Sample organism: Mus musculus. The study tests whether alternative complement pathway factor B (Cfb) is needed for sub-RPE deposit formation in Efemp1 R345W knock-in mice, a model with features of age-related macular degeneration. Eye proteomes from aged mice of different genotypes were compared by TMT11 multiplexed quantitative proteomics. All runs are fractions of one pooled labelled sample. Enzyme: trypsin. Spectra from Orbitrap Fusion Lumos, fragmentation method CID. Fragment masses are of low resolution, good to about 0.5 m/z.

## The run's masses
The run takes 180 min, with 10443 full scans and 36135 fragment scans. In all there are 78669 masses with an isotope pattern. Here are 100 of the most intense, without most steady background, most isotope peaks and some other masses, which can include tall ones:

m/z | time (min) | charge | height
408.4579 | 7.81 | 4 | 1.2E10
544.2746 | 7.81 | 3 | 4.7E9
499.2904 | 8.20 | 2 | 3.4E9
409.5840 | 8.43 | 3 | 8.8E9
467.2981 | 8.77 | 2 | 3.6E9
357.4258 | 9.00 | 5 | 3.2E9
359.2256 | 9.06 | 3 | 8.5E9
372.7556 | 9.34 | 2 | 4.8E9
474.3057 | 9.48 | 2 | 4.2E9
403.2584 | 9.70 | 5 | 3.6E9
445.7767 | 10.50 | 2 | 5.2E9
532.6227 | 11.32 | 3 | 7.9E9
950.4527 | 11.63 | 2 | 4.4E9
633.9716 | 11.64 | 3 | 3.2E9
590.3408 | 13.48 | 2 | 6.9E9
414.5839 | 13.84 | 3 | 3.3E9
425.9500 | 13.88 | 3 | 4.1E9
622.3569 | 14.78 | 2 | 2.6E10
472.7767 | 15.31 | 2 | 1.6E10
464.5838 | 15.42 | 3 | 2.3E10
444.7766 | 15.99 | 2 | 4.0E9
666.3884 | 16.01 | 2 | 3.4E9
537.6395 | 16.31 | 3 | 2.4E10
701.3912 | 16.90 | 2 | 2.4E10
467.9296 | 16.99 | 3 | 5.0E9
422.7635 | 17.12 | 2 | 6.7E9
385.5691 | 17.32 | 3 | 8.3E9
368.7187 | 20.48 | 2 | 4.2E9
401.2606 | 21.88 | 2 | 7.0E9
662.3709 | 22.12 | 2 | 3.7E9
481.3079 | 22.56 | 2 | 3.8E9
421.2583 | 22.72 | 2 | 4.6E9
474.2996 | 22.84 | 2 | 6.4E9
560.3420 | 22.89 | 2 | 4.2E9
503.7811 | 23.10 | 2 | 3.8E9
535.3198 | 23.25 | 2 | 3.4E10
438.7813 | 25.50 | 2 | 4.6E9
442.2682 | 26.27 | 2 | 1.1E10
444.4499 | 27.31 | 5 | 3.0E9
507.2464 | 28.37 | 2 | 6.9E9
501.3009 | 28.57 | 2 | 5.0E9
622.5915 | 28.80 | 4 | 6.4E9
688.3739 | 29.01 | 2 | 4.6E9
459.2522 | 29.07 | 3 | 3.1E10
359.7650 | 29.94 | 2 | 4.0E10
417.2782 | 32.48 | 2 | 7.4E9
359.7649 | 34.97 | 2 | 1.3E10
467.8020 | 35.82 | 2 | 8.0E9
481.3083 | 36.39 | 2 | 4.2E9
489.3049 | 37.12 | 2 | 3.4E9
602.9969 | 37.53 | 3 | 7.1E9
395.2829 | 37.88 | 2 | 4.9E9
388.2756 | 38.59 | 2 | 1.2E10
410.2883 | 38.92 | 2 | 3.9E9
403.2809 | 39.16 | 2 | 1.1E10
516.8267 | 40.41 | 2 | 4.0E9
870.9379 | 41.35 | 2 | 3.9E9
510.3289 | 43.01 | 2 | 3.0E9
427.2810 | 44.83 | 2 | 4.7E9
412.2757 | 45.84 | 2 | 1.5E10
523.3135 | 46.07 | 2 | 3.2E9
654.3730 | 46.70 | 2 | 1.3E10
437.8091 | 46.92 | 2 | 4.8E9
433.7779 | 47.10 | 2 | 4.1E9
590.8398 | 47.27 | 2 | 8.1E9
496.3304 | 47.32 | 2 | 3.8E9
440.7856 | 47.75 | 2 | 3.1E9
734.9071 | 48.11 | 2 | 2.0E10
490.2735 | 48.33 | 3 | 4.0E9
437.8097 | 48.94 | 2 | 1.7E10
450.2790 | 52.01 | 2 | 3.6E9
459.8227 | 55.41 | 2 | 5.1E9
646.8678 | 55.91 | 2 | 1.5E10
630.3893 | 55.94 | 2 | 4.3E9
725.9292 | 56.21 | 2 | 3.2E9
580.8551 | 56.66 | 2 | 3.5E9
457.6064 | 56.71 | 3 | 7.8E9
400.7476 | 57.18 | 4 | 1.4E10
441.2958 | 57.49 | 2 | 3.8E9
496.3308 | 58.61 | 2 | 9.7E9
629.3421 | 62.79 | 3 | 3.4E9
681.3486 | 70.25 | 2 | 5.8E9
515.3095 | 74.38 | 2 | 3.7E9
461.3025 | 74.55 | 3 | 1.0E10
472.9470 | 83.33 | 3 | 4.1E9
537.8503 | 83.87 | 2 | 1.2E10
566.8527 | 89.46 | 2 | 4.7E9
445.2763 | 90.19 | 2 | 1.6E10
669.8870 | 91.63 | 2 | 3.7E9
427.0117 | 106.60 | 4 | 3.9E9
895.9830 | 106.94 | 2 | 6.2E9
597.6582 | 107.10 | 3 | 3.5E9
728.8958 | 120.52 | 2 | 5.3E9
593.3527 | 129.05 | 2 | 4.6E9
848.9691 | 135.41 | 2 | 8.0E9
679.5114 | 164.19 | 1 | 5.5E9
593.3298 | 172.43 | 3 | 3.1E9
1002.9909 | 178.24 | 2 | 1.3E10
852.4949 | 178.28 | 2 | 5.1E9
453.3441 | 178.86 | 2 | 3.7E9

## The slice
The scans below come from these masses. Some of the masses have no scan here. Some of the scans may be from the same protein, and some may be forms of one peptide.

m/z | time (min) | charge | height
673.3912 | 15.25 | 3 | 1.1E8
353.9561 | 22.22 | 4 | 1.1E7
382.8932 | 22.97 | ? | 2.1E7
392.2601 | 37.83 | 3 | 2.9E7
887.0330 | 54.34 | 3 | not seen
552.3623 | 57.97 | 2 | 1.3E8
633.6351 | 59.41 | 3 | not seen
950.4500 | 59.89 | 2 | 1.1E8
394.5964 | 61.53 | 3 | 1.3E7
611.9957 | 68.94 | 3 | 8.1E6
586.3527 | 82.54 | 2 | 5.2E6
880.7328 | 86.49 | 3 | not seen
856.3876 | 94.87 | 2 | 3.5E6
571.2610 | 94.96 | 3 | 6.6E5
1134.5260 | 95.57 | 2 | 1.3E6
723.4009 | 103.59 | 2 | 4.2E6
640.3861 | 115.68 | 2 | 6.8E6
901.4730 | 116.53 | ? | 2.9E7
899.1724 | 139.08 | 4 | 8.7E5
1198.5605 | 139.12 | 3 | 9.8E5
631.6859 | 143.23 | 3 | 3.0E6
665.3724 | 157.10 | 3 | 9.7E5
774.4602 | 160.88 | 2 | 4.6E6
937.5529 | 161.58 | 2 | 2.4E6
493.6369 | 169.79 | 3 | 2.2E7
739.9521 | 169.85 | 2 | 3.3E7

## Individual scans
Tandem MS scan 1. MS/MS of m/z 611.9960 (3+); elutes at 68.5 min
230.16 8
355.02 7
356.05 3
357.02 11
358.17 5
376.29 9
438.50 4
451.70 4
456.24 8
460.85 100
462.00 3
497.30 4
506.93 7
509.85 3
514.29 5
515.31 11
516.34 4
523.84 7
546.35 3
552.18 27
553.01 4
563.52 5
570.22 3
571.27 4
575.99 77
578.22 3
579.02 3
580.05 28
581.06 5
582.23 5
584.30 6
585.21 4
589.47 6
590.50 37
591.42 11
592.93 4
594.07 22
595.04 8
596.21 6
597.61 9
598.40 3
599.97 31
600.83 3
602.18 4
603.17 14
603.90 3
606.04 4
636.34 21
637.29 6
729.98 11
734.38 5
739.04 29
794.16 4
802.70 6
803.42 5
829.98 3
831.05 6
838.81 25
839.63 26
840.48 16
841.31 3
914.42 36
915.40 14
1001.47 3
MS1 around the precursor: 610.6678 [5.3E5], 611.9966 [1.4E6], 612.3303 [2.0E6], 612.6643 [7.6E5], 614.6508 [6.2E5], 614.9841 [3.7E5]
Possible peptides:
* (tmt)-QYDYDSSTIRK(tmt) - 0.95
From: Protein Niban 1 (Niban1, Q3UW53)
Interpreted peaks: 376.29 y(1), 460.85 y(6)²⁺, 515.31 y(2)-NH3, 516.34 y(2)-NH3+i, 599.97 y(8)²⁺, 636.34 b(3), 637.29 b(3)+i, 729.98 b(10)²⁺ or y(10)-H2O²⁺, 739.04 y(10)²⁺, 914.42 b(5), 915.40 b(5)+i, 1001.47 b(6)

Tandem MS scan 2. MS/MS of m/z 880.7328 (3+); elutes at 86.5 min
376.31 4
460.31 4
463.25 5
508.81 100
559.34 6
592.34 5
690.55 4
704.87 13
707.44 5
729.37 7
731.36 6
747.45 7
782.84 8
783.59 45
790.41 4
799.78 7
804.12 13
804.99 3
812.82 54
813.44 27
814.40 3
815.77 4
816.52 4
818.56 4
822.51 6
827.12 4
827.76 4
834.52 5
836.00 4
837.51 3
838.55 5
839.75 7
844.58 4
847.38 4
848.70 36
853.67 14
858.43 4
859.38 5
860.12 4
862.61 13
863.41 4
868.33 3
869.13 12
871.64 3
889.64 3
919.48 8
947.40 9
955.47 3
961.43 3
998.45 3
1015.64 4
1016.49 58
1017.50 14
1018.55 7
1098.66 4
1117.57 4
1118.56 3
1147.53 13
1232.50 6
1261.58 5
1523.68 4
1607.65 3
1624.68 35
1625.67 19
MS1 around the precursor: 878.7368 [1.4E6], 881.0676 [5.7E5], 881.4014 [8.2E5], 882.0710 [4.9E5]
Possible peptides:
* (tmt)-GN(deam)SELSEAENM(ox)DTPPDDESK(tmt) - 0.90
From: Interleukin enhancer-binding factor 3 (Ilf3, Q9Z1X4)
Interpreted peaks: 376.31 y(1), 460.31 y(6)²⁺, 463.25 y(2), 508.81 y(7)²⁺, 559.34 y(8)²⁺, 592.34 y(3), 690.55 y(10)²⁺, 704.87 b(11)²⁺, 707.44 y(4), 731.36 b(5), 747.45 y(11)²⁺, 790.41 a(6), 804.12 b(13)-H2O²⁺, 812.82 b(13)²⁺, 822.51 y(5), 847.38 y(13)²⁺, 919.48 y(6), 947.40 b(7), 955.47 y(15)²⁺, 998.45 y(7)-H2O, 1016.49 y(7), 1017.50 y(7)+i, 1117.57 y(8), 1118.56 y(8)+i, 1147.53 b(9), 1232.50 y(9), 1261.58 b(10), 1523.68 b(12), 1607.65 b(13)-NH3, 1624.68 b(13), 1625.67 b(13)+i

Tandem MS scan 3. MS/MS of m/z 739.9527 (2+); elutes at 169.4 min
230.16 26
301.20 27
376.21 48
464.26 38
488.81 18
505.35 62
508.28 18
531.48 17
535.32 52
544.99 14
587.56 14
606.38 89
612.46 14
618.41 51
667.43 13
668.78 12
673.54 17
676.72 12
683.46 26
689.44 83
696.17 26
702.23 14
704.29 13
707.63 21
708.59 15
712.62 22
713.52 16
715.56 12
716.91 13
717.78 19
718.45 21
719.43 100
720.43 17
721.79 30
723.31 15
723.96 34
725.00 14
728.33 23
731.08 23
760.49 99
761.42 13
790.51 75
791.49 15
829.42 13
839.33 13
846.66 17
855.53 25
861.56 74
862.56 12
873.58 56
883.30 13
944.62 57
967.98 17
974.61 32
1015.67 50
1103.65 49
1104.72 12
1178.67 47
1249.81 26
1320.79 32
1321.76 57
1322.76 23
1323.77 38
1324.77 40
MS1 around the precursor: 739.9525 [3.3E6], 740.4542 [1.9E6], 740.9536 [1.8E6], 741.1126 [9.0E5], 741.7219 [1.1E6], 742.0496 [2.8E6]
Possible peptides:
* (tmt)-AYAALAALEK(tmt) - 0.99
From: Interleukin enhancer-binding factor 3 (Ilf3, Q9Z1X4)
Interpreted peaks: 301.20 b(1), 376.21 y(1), 464.26 b(2), 505.35 y(2), 508.28 y(8)²⁺, 535.32 b(3), 606.38 b(4), 618.41 y(3), 689.44 y(4), 719.43 b(5), 720.43 b(5)+i, 731.08 precursor-H2O²⁺, 760.49 y(5), 761.42 y(5)+i, 790.51 b(6), 791.49 b(6)+i, 855.53 y(6)-H2O, 861.56 b(7), 862.56 b(7)+i, 873.58 y(6), 944.62 y(7), 974.61 b(8), 1015.67 y(8), 1103.65 b(9), 1104.72 b(9)+i, 1178.67 y(9)

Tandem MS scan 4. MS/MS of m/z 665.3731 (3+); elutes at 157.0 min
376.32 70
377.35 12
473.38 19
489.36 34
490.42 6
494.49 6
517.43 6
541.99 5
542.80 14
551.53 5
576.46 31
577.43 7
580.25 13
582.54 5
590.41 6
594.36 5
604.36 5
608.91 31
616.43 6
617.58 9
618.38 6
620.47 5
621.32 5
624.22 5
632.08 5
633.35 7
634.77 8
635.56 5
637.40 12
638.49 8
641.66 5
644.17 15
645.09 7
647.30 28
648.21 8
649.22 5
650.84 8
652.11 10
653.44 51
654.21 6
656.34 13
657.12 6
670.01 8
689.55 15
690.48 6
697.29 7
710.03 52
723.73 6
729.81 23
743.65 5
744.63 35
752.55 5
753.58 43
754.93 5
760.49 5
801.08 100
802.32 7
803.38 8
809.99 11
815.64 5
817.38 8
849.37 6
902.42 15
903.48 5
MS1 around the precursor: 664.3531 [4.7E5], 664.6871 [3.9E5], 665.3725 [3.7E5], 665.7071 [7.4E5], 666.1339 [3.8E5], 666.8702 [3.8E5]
Possible peptides:
* (tmt)-DEDTIVSSTGALSLK(tmt) - 0.99
From: Dihydrolipoyl dehydrogenase, mitochondrial (Dld, O08749)
Interpreted peaks: 376.32 y(1), 377.35 y(1)+i, 489.36 y(2), 490.42 y(2)+i, 576.46 y(3), 577.43 y(3)+i, 608.91 b(10)-H2O²⁺, 689.55 y(4), 710.03 b(12)²⁺, 744.63 b(13)-H2O²⁺, 753.58 b(13)²⁺, 760.49 y(5), 801.08 b(14)-H2O²⁺, 803.38 b(5), 809.99 b(14)²⁺, 902.42 b(6), 903.48 b(6)+i

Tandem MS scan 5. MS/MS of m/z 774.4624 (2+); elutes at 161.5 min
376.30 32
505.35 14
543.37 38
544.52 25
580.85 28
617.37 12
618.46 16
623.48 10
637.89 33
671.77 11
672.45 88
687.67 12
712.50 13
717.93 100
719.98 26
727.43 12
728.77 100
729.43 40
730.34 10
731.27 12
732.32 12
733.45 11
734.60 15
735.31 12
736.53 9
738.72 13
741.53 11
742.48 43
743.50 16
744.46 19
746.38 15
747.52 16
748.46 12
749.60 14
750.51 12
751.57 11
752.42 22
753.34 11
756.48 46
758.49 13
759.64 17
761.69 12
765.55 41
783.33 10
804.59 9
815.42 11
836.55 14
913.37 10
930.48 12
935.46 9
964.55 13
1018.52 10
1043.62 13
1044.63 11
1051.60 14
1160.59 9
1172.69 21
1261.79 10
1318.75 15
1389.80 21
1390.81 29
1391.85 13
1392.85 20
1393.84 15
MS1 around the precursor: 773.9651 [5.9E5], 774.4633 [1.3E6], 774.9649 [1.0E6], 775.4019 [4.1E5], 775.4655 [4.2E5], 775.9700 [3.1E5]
Possible peptides:
* (tmt)-GPLSQAFLEK(tmt) - 0.90
From: Protein mono-ADP-ribosyltransferase PARP14 (Parp14, Q2EMV9)
Interpreted peaks: 376.30 y(1), 505.35 y(2), 618.46 y(3), 712.50 b(5), 747.52 y(4)-H2O, 783.33 b(6), 836.55 y(5), 930.48 b(7), 964.55 y(6), 1043.62 b(8), 1051.60 y(7), 1172.69 b(9), 1261.79 y(9)

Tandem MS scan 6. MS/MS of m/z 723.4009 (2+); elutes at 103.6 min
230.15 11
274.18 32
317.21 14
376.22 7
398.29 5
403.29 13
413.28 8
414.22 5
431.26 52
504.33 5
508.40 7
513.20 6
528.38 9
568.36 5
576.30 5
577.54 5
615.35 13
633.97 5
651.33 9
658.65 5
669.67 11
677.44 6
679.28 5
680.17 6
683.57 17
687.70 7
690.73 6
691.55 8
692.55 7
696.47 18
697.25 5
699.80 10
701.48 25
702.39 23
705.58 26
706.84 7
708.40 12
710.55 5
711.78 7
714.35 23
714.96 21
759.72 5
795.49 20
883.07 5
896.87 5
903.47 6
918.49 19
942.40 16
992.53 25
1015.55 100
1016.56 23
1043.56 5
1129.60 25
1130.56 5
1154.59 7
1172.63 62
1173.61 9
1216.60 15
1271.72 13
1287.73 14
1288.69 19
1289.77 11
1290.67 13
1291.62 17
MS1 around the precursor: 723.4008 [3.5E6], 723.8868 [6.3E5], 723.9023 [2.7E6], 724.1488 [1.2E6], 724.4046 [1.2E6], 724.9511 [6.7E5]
Possible peptides:
* (tmt)-SNPPVAFTEVR - 0.99
From: Protein phosphatase 1 regulatory subunit 3F (Ppp1r3f, Q9JIG4)
Interpreted peaks: 274.18 y(2), 317.21 b(1), 403.29 a(2) or y(3), 413.28 b(2)-H2O, 431.26 b(2), 504.33 y(4), 508.40 y(9)²⁺, 528.38 b(3), 651.33 y(5), 696.47 a(5), 714.35 precursor-H2O²⁺, 795.49 b(6), 918.49 y(8), 942.40 b(7), 1015.55 y(9), 1016.56 y(9)+i, 1043.56 b(8), 1129.60 y(10), 1130.56 y(10)+i, 1154.59 b(9)-H2O, 1172.63 b(9), 1173.61 b(9)+i, 1271.72 b(10)

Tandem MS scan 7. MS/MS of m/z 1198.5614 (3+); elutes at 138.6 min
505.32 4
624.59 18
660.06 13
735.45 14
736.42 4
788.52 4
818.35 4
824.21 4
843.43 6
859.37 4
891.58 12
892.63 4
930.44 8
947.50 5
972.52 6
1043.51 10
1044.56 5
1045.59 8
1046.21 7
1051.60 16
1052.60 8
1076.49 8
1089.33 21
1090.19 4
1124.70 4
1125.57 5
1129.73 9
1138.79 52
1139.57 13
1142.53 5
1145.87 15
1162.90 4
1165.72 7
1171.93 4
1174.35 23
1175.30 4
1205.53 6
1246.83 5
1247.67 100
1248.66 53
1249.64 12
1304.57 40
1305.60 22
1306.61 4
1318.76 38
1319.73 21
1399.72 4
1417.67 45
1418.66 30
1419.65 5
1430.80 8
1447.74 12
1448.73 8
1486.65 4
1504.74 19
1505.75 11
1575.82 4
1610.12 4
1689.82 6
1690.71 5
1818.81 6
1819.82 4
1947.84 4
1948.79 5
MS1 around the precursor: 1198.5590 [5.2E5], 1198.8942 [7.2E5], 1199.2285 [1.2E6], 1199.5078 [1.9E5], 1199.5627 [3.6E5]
Possible peptides:
* (tmt)-GGSEEEEEEVLSGQEEAQEAPVC(cam)GVTEEK(tmt) - 0.99
From: Transmembrane protein 119 (Tmem119, Q8R138)
Interpreted peaks: 505.32 y(2), 624.59 y(9)²⁺, 660.06 y(10)²⁺, 735.45 y(4), 736.42 y(4)+i, 788.52 y(12)²⁺, 818.35 b(6), 891.58 y(6), 892.63 y(6)+i, 930.44 b(7)-NH3, 947.50 b(7), 1045.59 y(17)²⁺, 1051.60 y(7), 1052.60 y(7)+i, 1076.49 b(8), 1089.33 y(18)²⁺, 1129.73 b(19)-H2O²⁺, 1138.79 b(19)²⁺, 1145.87 y(19)²⁺, 1174.35 b(20)²⁺, 1205.53 b(9), 1247.67 y(9), 1248.66 y(9)+i, 1304.57 b(10), 1305.60 b(10)+i, 1318.76 y(10), 1319.73 y(10)+i, 1399.72 b(11)-H2O, 1417.67 b(11), 1418.66 b(11)+i, 1447.74 y(11), 1448.73 y(11)+i, 1486.65 b(12)-H2O, 1504.74 b(12), 1505.75 b(12)+i, 1575.82 y(12), 1689.82 b(14), 1690.71 b(14)+i, 1818.81 b(15), 1819.82 b(15)+i, 1947.84 b(16), 1948.79 b(16)+i

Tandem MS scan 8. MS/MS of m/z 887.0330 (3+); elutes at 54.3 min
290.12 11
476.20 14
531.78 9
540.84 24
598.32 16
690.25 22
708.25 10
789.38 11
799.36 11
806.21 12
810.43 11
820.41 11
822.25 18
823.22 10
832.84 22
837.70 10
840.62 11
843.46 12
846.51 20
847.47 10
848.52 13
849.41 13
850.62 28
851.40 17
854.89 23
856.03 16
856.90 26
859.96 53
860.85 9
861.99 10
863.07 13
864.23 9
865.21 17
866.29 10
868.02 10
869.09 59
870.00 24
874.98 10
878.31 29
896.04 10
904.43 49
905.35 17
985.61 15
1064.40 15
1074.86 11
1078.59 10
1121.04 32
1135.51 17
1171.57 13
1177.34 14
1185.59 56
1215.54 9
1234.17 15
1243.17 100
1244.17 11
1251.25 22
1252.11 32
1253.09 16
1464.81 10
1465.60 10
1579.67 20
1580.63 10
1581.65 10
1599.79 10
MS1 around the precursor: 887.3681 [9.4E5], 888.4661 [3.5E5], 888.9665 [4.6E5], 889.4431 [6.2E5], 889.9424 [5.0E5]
Possible peptides:
* (tmt)-C(cam)NGEVDC(cam)ITGEDESRC(cam)EEDR - 0.99
From: Complement factor I (Cfi, Q61129)
Interpreted peaks: 290.12 y(2), 476.20 a(2) or y(7)²⁺, 540.84 y(8)²⁺, 598.32 y(9)²⁺, 690.25 b(4) or y(5)-H2O, 708.25 y(5), 789.38 b(5), 854.89 b(13)²⁺, 878.31 y(14)²⁺, 904.43 b(6), 905.35 b(6)+i, 985.61 y(16)²⁺, 1064.40 b(7), 1078.59 y(18)²⁺, 1121.04 b(17)²⁺, 1135.51 y(19)²⁺, 1185.59 b(18)²⁺, 1234.17 b(19)-H2O²⁺, 1243.17 b(19)²⁺, 1464.81 b(11), 1579.67 b(12), 1580.63 b(12)+i

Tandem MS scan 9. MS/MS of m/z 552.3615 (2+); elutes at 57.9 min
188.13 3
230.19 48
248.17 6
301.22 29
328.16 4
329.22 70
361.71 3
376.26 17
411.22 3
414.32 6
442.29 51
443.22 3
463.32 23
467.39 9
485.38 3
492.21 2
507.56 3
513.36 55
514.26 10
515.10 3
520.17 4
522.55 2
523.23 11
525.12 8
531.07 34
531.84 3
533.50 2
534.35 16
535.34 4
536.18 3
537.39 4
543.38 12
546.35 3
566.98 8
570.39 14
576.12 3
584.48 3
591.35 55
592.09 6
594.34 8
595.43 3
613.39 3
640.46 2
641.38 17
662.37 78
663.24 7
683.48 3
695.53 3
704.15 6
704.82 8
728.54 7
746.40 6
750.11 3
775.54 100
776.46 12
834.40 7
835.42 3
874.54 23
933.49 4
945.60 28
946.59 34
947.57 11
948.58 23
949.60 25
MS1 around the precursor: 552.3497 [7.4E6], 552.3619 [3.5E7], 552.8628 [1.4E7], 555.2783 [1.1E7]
Possible peptides:
* (tmt)-VIAGASK(tmt) - 0.99
From: Thyroid hormone receptor-associated protein 3 (Thrap3, Q569Z6)
Interpreted peaks: 301.22 a(1), 329.22 b(1), 376.26 y(1), 414.32 a(2), 442.29 b(2), 443.22 b(2)+i, 463.32 y(2), 485.38 a(3), 513.36 b(3), 514.26 b(3)+i, 534.35 y(3), 535.34 y(3)+i, 543.38 precursor-H2O²⁺, 570.39 b(4), 591.35 y(4), 613.39 a(5), 641.38 b(5), 662.37 y(5), 663.24 y(5)+i, 728.54 b(6), 775.54 y(6), 776.46 y(6)+i

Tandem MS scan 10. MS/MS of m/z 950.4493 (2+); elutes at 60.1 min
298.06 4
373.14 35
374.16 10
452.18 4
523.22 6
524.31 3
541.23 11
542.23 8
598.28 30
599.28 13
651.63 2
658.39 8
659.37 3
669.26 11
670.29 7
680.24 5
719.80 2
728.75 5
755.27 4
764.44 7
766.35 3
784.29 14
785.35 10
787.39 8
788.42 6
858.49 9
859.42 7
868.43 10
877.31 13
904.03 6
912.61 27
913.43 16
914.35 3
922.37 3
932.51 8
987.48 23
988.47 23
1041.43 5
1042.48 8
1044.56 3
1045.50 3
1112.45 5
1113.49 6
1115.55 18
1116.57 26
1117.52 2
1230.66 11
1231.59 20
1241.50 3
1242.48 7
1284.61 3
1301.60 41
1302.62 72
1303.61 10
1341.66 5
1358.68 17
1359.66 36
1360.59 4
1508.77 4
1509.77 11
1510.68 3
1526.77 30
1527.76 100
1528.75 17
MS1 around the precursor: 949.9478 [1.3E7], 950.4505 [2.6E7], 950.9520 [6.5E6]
Possible peptides:
* (tmt)-SN(deam)QVEAEGADAGPAPEAG - 0.60
* (tmt)-SNQVEAEGADAGPAPEAG via the M+1 peak - 0.15
* (tmt)-SNQ(deam)VEAEGADAGPAPEAG - 0.10
Deamidation and a 13C precursor both add about 1 Da.
From: Peripherin-2 (Prph2, P15499)
Interpreted peaks, assuming the first: 373.14 y(4), 374.16 y(4)+i, 523.22 y(6)-H2O, 541.23 y(6), 598.28 y(7), 599.28 y(7)+i, 659.37 b(4), 669.26 y(8), 766.35 y(9)-H2O, 784.29 y(9), 788.42 b(5), 859.42 b(6), 912.61 y(11), 913.43 y(11)+i, 988.47 b(7), 1041.43 y(12), 1045.50 b(8), 1112.45 y(13), 1116.57 b(9), 1117.52 b(9)+i, 1231.59 b(10), 1241.50 y(14), 1284.61 b(11)-H2O, 1302.62 b(11), 1303.61 b(11)+i, 1341.66 b(12)-H2O, 1359.66 b(12), 1360.59 b(12)+i, 1509.77 b(14)-H2O, 1527.76 b(14), 1528.75 b(14)+i

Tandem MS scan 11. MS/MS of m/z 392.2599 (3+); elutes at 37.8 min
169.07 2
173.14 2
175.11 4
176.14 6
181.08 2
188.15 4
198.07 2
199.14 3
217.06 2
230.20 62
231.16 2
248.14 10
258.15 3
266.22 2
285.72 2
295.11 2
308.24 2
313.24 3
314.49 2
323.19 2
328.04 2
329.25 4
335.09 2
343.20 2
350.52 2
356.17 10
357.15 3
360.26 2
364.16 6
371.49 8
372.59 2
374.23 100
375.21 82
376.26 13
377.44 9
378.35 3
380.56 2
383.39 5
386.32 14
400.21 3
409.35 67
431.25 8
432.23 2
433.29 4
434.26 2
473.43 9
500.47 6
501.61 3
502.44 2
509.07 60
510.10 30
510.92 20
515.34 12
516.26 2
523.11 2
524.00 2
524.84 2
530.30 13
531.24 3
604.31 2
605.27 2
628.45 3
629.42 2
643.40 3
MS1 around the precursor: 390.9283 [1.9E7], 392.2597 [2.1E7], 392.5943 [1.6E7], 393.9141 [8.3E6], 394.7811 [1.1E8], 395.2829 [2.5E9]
Possible peptides: none found

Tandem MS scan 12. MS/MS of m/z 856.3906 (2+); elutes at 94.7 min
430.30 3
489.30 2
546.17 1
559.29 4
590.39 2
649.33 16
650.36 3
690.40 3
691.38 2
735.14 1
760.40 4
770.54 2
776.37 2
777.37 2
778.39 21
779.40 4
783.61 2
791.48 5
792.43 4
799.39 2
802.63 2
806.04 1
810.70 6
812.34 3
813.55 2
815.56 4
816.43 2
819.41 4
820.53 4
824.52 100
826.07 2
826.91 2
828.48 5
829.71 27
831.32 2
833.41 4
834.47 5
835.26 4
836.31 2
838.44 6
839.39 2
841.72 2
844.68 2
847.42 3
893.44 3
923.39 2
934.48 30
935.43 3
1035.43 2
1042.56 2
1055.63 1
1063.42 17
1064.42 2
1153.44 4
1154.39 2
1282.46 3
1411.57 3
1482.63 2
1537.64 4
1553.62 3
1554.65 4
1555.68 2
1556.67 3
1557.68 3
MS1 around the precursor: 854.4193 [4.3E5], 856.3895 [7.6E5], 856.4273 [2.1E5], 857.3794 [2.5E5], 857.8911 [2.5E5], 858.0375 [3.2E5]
Possible peptides:
* (tmt)-AEEMEDEPFTER - 0.99
From: Thyroid hormone receptor-associated protein 3 (Thrap3, Q569Z6)
Interpreted peaks: 430.30 b(2), 559.29 b(3), 649.33 y(5), 650.36 y(5)+i, 690.40 b(4), 760.40 y(6)-H2O, 778.39 y(6), 779.40 y(6)+i, 791.48 a(5), 819.41 b(5), 847.42 precursor-H2O²⁺, 893.44 y(7), 934.48 b(6), 935.43 b(6)+i, 1035.43 a(7), 1063.42 b(7), 1064.42 b(7)+i, 1153.44 y(9), 1154.39 y(9)+i, 1282.46 y(10), 1411.57 y(11), 1537.64 b(11)

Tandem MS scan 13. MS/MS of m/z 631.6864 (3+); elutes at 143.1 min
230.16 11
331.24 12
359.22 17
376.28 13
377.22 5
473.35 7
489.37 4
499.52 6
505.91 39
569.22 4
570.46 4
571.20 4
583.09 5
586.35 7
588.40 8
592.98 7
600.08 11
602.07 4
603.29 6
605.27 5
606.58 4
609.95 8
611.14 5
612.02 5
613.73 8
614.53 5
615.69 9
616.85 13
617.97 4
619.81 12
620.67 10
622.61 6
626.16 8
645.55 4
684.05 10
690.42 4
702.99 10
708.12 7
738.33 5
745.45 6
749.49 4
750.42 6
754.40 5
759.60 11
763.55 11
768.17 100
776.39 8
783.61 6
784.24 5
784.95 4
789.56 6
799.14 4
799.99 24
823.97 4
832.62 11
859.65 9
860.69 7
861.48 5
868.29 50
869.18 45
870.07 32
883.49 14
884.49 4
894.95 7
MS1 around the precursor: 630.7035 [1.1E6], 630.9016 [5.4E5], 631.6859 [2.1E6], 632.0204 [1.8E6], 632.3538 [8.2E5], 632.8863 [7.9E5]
Possible peptides: no reliable match

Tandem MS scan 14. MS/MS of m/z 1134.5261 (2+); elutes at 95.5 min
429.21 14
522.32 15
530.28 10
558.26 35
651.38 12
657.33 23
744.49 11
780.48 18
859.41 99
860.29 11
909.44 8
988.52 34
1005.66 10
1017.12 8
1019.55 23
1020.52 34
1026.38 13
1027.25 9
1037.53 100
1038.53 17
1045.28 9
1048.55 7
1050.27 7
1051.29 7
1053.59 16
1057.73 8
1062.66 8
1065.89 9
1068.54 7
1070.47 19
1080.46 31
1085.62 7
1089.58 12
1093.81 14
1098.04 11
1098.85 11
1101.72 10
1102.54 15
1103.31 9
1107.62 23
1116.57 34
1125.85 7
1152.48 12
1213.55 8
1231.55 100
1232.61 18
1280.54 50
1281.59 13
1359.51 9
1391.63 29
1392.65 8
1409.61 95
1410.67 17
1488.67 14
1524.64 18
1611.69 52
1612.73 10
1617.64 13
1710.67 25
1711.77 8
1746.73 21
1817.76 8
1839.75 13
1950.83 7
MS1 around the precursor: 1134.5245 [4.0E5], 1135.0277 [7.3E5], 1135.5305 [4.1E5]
Possible peptides:
* (tmt)-AQEVSDEGADQEEEAYLR - 0.99
From: Diablo IAP-binding mitochondrial protein (Diablo, Q9JIQ3)
Interpreted peaks: 429.21 b(2), 522.32 y(4), 530.28 a(3), 558.26 b(3), 651.38 y(5), 657.33 b(4), 744.49 b(5), 780.48 y(6), 859.41 b(6), 860.29 b(6)+i, 909.44 y(7), 988.52 b(7), 1019.55 y(8)-H2O, 1037.53 y(8), 1038.53 y(8)+i, 1116.57 b(9), 1152.48 y(9), 1213.55 b(10)-H2O, 1231.55 b(10), 1232.61 b(10)+i, 1280.54 y(11), 1281.59 y(11)+i, 1359.51 b(11), 1391.63 y(12)-H2O, 1392.65 y(12)-H2O+i, 1409.61 y(12), 1410.67 y(12)+i, 1488.67 b(12), 1524.64 y(13), 1611.69 y(14), 1612.73 y(14)+i, 1617.64 b(13), 1710.67 y(15), 1711.77 y(15)+i, 1746.73 b(14), 1817.76 b(15), 1839.75 y(16), 1950.83 y(17)-NH3

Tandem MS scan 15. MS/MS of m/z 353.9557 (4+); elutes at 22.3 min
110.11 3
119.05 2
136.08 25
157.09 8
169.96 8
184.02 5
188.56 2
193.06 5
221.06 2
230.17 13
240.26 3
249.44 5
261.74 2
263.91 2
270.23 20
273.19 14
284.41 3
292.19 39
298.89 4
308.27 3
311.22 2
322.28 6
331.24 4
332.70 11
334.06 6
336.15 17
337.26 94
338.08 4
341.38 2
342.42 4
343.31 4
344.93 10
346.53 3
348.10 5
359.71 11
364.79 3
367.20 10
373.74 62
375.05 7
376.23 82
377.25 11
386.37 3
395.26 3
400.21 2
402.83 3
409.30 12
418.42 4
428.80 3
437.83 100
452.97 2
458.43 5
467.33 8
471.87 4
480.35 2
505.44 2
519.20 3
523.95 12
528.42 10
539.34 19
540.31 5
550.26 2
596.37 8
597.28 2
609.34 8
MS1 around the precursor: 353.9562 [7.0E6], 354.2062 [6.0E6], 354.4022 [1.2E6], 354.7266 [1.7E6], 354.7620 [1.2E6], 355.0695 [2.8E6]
Possible peptides:
* (tmt)-HLEHAGYK(tmt) - 0.99
From: Phosphomannomutase 2 (Pmm2, Q9Z2M7)
Interpreted peaks: 110.11 Imm-H, 136.08 Imm-Y, 270.23 y(2)²⁺, 273.19 b(5)³⁺, 292.19 b(6)³⁺, 367.20 b(1), 373.74 b(4)²⁺, 376.23 y(1), 377.25 y(1)+i, 409.30 b(5)²⁺, 437.83 b(6)²⁺, 467.33 y(6)²⁺, 480.35 b(2), 523.95 y(7)²⁺, 539.34 y(2), 540.31 y(2)+i, 596.37 y(3), 597.28 y(3)+i, 609.34 b(3)

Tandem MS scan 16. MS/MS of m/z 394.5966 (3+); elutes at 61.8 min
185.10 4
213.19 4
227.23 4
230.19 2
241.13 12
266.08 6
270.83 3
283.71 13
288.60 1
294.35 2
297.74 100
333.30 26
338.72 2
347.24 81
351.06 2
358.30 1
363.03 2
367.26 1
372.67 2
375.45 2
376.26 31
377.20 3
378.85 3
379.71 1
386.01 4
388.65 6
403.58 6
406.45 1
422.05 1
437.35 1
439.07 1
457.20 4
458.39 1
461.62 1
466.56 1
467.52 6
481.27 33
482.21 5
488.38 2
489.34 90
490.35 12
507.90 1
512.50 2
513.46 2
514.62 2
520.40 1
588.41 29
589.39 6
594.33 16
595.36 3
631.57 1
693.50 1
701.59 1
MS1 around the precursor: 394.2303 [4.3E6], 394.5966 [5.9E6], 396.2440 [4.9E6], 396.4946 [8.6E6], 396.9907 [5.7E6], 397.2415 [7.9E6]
Possible peptides:
* (tmt)-GGHLVLK(tmt) - 0.90
From: Transmembrane protein 143 (Tmem143, Q8VD26)
Interpreted peaks: 241.13 b(3)²⁺, 297.74 b(4)²⁺, 347.24 b(5)²⁺, 376.26 y(1), 377.20 y(1)+i, 481.27 b(3), 482.21 b(3)+i, 489.34 y(2), 490.35 y(2)+i, 588.41 y(3), 589.39 y(3)+i, 594.33 b(4), 595.36 b(4)+i

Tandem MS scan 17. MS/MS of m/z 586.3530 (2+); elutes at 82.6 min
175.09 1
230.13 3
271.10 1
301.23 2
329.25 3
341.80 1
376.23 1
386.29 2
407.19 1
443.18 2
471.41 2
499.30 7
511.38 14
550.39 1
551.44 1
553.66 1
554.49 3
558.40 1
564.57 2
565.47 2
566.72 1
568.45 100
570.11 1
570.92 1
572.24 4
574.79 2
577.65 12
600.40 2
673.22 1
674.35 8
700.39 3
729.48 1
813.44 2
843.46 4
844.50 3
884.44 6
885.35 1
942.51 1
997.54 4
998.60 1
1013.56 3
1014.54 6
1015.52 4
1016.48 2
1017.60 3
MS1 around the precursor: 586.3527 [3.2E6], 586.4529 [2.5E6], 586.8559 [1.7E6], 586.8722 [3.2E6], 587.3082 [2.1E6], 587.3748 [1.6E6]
Possible peptides:
* (tmt)-VNEQLALR - 0.99
From: Centrosomal protein of 290 kDa (Cep290, Q6A078)
Interpreted peaks: 175.09 y(1), 329.25 b(1), 572.24 b(3), 577.65 precursor-H2O²⁺, 600.40 y(5), 700.39 b(4), 813.44 b(5), 843.46 y(7), 884.44 b(6), 885.35 b(6)+i, 997.54 b(7), 998.60 b(7)+i

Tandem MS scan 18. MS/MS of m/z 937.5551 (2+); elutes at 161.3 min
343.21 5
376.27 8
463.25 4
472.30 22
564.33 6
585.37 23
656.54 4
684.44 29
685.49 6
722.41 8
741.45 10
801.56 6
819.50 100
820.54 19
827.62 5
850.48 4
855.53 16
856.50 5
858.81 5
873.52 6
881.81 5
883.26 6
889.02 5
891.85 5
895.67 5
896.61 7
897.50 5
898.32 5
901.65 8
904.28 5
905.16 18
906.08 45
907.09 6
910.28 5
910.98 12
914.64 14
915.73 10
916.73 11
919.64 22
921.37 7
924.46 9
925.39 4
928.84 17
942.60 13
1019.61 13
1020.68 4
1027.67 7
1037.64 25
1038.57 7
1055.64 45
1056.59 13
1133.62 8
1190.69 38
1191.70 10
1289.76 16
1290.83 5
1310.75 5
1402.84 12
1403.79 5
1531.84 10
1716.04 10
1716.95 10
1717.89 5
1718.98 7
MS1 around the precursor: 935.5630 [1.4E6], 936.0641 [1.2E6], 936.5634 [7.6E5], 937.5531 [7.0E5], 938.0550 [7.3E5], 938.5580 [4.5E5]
Possible peptides:
* (tmt)-LELVGNSLPGTTSK(tmt) - 0.99
From: Protein Niban 2 (Niban2, Q8R1F1)
Interpreted peaks: 343.21 b(1), 376.27 y(1), 463.25 y(2), 472.30 b(2), 564.33 y(3), 585.37 b(3), 656.54 a(4), 684.44 b(4), 685.49 b(4)+i, 722.41 y(5), 741.45 b(5), 801.56 y(6)-H2O, 819.50 y(6), 820.54 y(6)+i, 827.62 a(6), 855.53 b(6), 856.50 b(6)+i, 914.64 y(7)-H2O or a(7), 924.46 b(7)-H2O, 925.39 b(7)-H2O+i, 928.84 precursor-H2O²⁺, 942.60 b(7), 1019.61 y(8), 1020.68 y(8)+i, 1027.67 a(8), 1037.64 b(8)-H2O, 1055.64 b(8), 1056.59 b(8)+i, 1133.62 y(9), 1190.69 y(10), 1289.76 y(11), 1290.83 y(11)+i, 1310.75 b(11), 1402.84 y(12), 1403.79 y(12)+i, 1531.84 y(13)

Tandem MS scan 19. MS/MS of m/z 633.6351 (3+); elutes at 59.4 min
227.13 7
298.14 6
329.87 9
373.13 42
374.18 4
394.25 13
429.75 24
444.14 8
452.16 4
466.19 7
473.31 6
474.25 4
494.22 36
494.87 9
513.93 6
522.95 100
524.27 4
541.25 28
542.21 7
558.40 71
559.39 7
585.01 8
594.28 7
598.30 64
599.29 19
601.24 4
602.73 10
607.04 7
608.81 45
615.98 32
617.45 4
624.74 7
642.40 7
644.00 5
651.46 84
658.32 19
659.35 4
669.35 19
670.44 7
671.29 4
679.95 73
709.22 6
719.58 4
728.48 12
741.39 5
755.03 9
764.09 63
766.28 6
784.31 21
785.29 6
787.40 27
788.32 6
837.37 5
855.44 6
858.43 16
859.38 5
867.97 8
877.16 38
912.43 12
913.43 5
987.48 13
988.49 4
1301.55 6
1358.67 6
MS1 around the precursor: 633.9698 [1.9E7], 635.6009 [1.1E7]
Possible peptides:
* (tmt)-SNQVEAEGADAGPAPEAG - 0.99
From: Peripherin-2 (Prph2, P15499)
Interpreted peaks: 329.87 b(4)²⁺, 373.13 y(4), 374.18 y(4)+i, 394.25 b(5)²⁺, 429.75 b(6)²⁺, 444.14 y(5), 494.22 b(7)²⁺, 522.95 b(8)²⁺, 541.25 y(6), 558.40 b(9)²⁺, 598.30 y(7), 599.29 y(7)+i, 615.98 b(10)²⁺, 642.40 b(11)-H2O²⁺, 651.46 b(11)²⁺, 658.32 b(4), 659.35 b(4)+i, 669.35 y(8), 670.44 y(8)+i, 679.95 b(12)²⁺, 728.48 b(13)²⁺, 755.03 b(14)-H2O²⁺, 764.09 b(14)²⁺, 766.28 y(9)-H2O, 784.31 y(9), 785.29 y(9)+i, 787.40 b(5), 788.32 b(5)+i, 837.37 y(10)-H2O, 855.44 y(10), 858.43 b(6), 859.38 b(6)+i, 867.97 b(16)-H2O²⁺, 877.16 b(16)²⁺, 912.43 y(11), 913.43 y(11)+i, 987.48 b(7), 988.49 b(7)+i, 1301.55 b(11), 1358.67 b(12)

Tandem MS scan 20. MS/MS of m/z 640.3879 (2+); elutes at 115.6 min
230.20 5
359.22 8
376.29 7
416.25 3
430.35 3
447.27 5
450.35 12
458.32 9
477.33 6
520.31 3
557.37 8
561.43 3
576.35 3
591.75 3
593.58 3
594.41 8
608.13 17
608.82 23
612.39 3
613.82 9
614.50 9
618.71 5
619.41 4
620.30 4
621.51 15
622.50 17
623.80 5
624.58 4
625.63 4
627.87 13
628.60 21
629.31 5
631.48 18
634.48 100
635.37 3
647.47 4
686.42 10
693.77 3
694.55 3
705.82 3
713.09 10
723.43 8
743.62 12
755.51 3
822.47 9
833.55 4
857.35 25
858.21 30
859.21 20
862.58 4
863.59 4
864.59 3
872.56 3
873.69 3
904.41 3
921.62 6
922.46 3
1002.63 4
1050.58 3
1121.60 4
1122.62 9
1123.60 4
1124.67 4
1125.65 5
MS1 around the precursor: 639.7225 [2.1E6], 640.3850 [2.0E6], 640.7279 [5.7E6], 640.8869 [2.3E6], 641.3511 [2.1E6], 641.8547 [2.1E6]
Possible peptides:
* (tmt)-EVVEFAK(tmt) - 0.90
From: Nuclear receptor subfamily 1 group D member 1 (Nr1d1, Q3UV55) (or a close relative)
Interpreted peaks: 359.22 b(1), 376.29 y(1), 447.27 y(2), 458.32 b(2), 557.37 b(3), 576.35 y(3)-H2O, 594.41 y(3), 631.48 precursor-H2O²⁺, 686.42 b(4), 723.43 y(4), 822.47 y(5), 833.55 b(5), 921.62 y(6), 922.46 y(6)+i

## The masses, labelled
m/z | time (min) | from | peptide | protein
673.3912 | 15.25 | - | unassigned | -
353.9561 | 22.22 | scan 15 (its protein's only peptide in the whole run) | (tmt)-HLEHAGYK(tmt) | Pmm2 (rests on one peptide)
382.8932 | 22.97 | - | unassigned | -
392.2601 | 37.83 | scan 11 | unassigned | -
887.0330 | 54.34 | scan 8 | (tmt)-C(cam)NGEVDC(cam)ITGEDESRC(cam)EEDR | Cfi
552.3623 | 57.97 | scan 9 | (tmt)-VIAGASK(tmt) | Thrap3
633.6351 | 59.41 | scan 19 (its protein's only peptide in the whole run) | (tmt)-SNQVEAEGADAGPAPEAG | Prph2 (rests on one peptide)
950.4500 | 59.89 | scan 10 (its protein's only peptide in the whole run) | (tmt)-SN(deam)QVEAEGADAGPAPEAG (uncertain) | Prph2 (rests on one peptide)
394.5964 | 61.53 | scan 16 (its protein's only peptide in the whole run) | (tmt)-GGHLVLK(tmt) | Tmem143 (rests on one peptide)
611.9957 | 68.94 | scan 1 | (tmt)-QYDYDSSTIRK(tmt) | Niban1
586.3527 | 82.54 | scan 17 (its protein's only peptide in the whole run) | (tmt)-VNEQLALR | Cep290 (rests on one peptide)
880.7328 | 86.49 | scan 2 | (tmt)-GN(deam)SELSEAENM(ox)DTPPDDESK(tmt) | Ilf3
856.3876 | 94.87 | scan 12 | (tmt)-AEEMEDEPFTER | Thrap3
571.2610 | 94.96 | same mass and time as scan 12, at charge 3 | (tmt)-AEEMEDEPFTER | Thrap3
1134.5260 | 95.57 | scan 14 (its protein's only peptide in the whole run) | (tmt)-AQEVSDEGADQEEEAYLR | Diablo (rests on one peptide)
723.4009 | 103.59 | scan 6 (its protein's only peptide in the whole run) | (tmt)-SNPPVAFTEVR | Ppp1r3f (rests on one peptide)
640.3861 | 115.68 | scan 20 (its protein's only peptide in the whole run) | (tmt)-EVVEFAK(tmt) | Nr1d1 (or a close relative) (rests on one peptide)
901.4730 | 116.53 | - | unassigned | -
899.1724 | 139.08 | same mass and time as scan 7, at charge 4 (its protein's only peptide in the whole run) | (tmt)-GGSEEEEEEVLSGQEEAQEAPVC(cam)GVTEEK(tmt) | Tmem119 (rests on one peptide)
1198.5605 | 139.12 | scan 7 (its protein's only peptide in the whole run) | (tmt)-GGSEEEEEEVLSGQEEAQEAPVC(cam)GVTEEK(tmt) | Tmem119 (rests on one peptide)
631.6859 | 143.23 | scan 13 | unassigned | -
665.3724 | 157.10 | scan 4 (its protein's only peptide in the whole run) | (tmt)-DEDTIVSSTGALSLK(tmt) | Dld (rests on one peptide)
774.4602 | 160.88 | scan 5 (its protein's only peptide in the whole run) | (tmt)-GPLSQAFLEK(tmt) | Parp14 (rests on one peptide)
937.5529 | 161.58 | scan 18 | (tmt)-LELVGNSLPGTTSK(tmt) | Niban2
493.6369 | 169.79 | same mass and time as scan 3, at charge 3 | (tmt)-AYAALAALEK(tmt) | Ilf3
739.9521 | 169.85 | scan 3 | (tmt)-AYAALAALEK(tmt) | Ilf3

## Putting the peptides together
- Scans 2 and 3: 2 peptides of Interleukin enhancer-binding factor 3 (Ilf3, Q9Z1X4). These scans cover residues 55-74 and 578-587 of its 898 residues.
- Scans 9 and 12: 2 peptides of Thyroid hormone receptor-associated protein 3 (Thrap3, Q569Z6). These scans cover residues 453-459 and 482-493 of its 951 residues.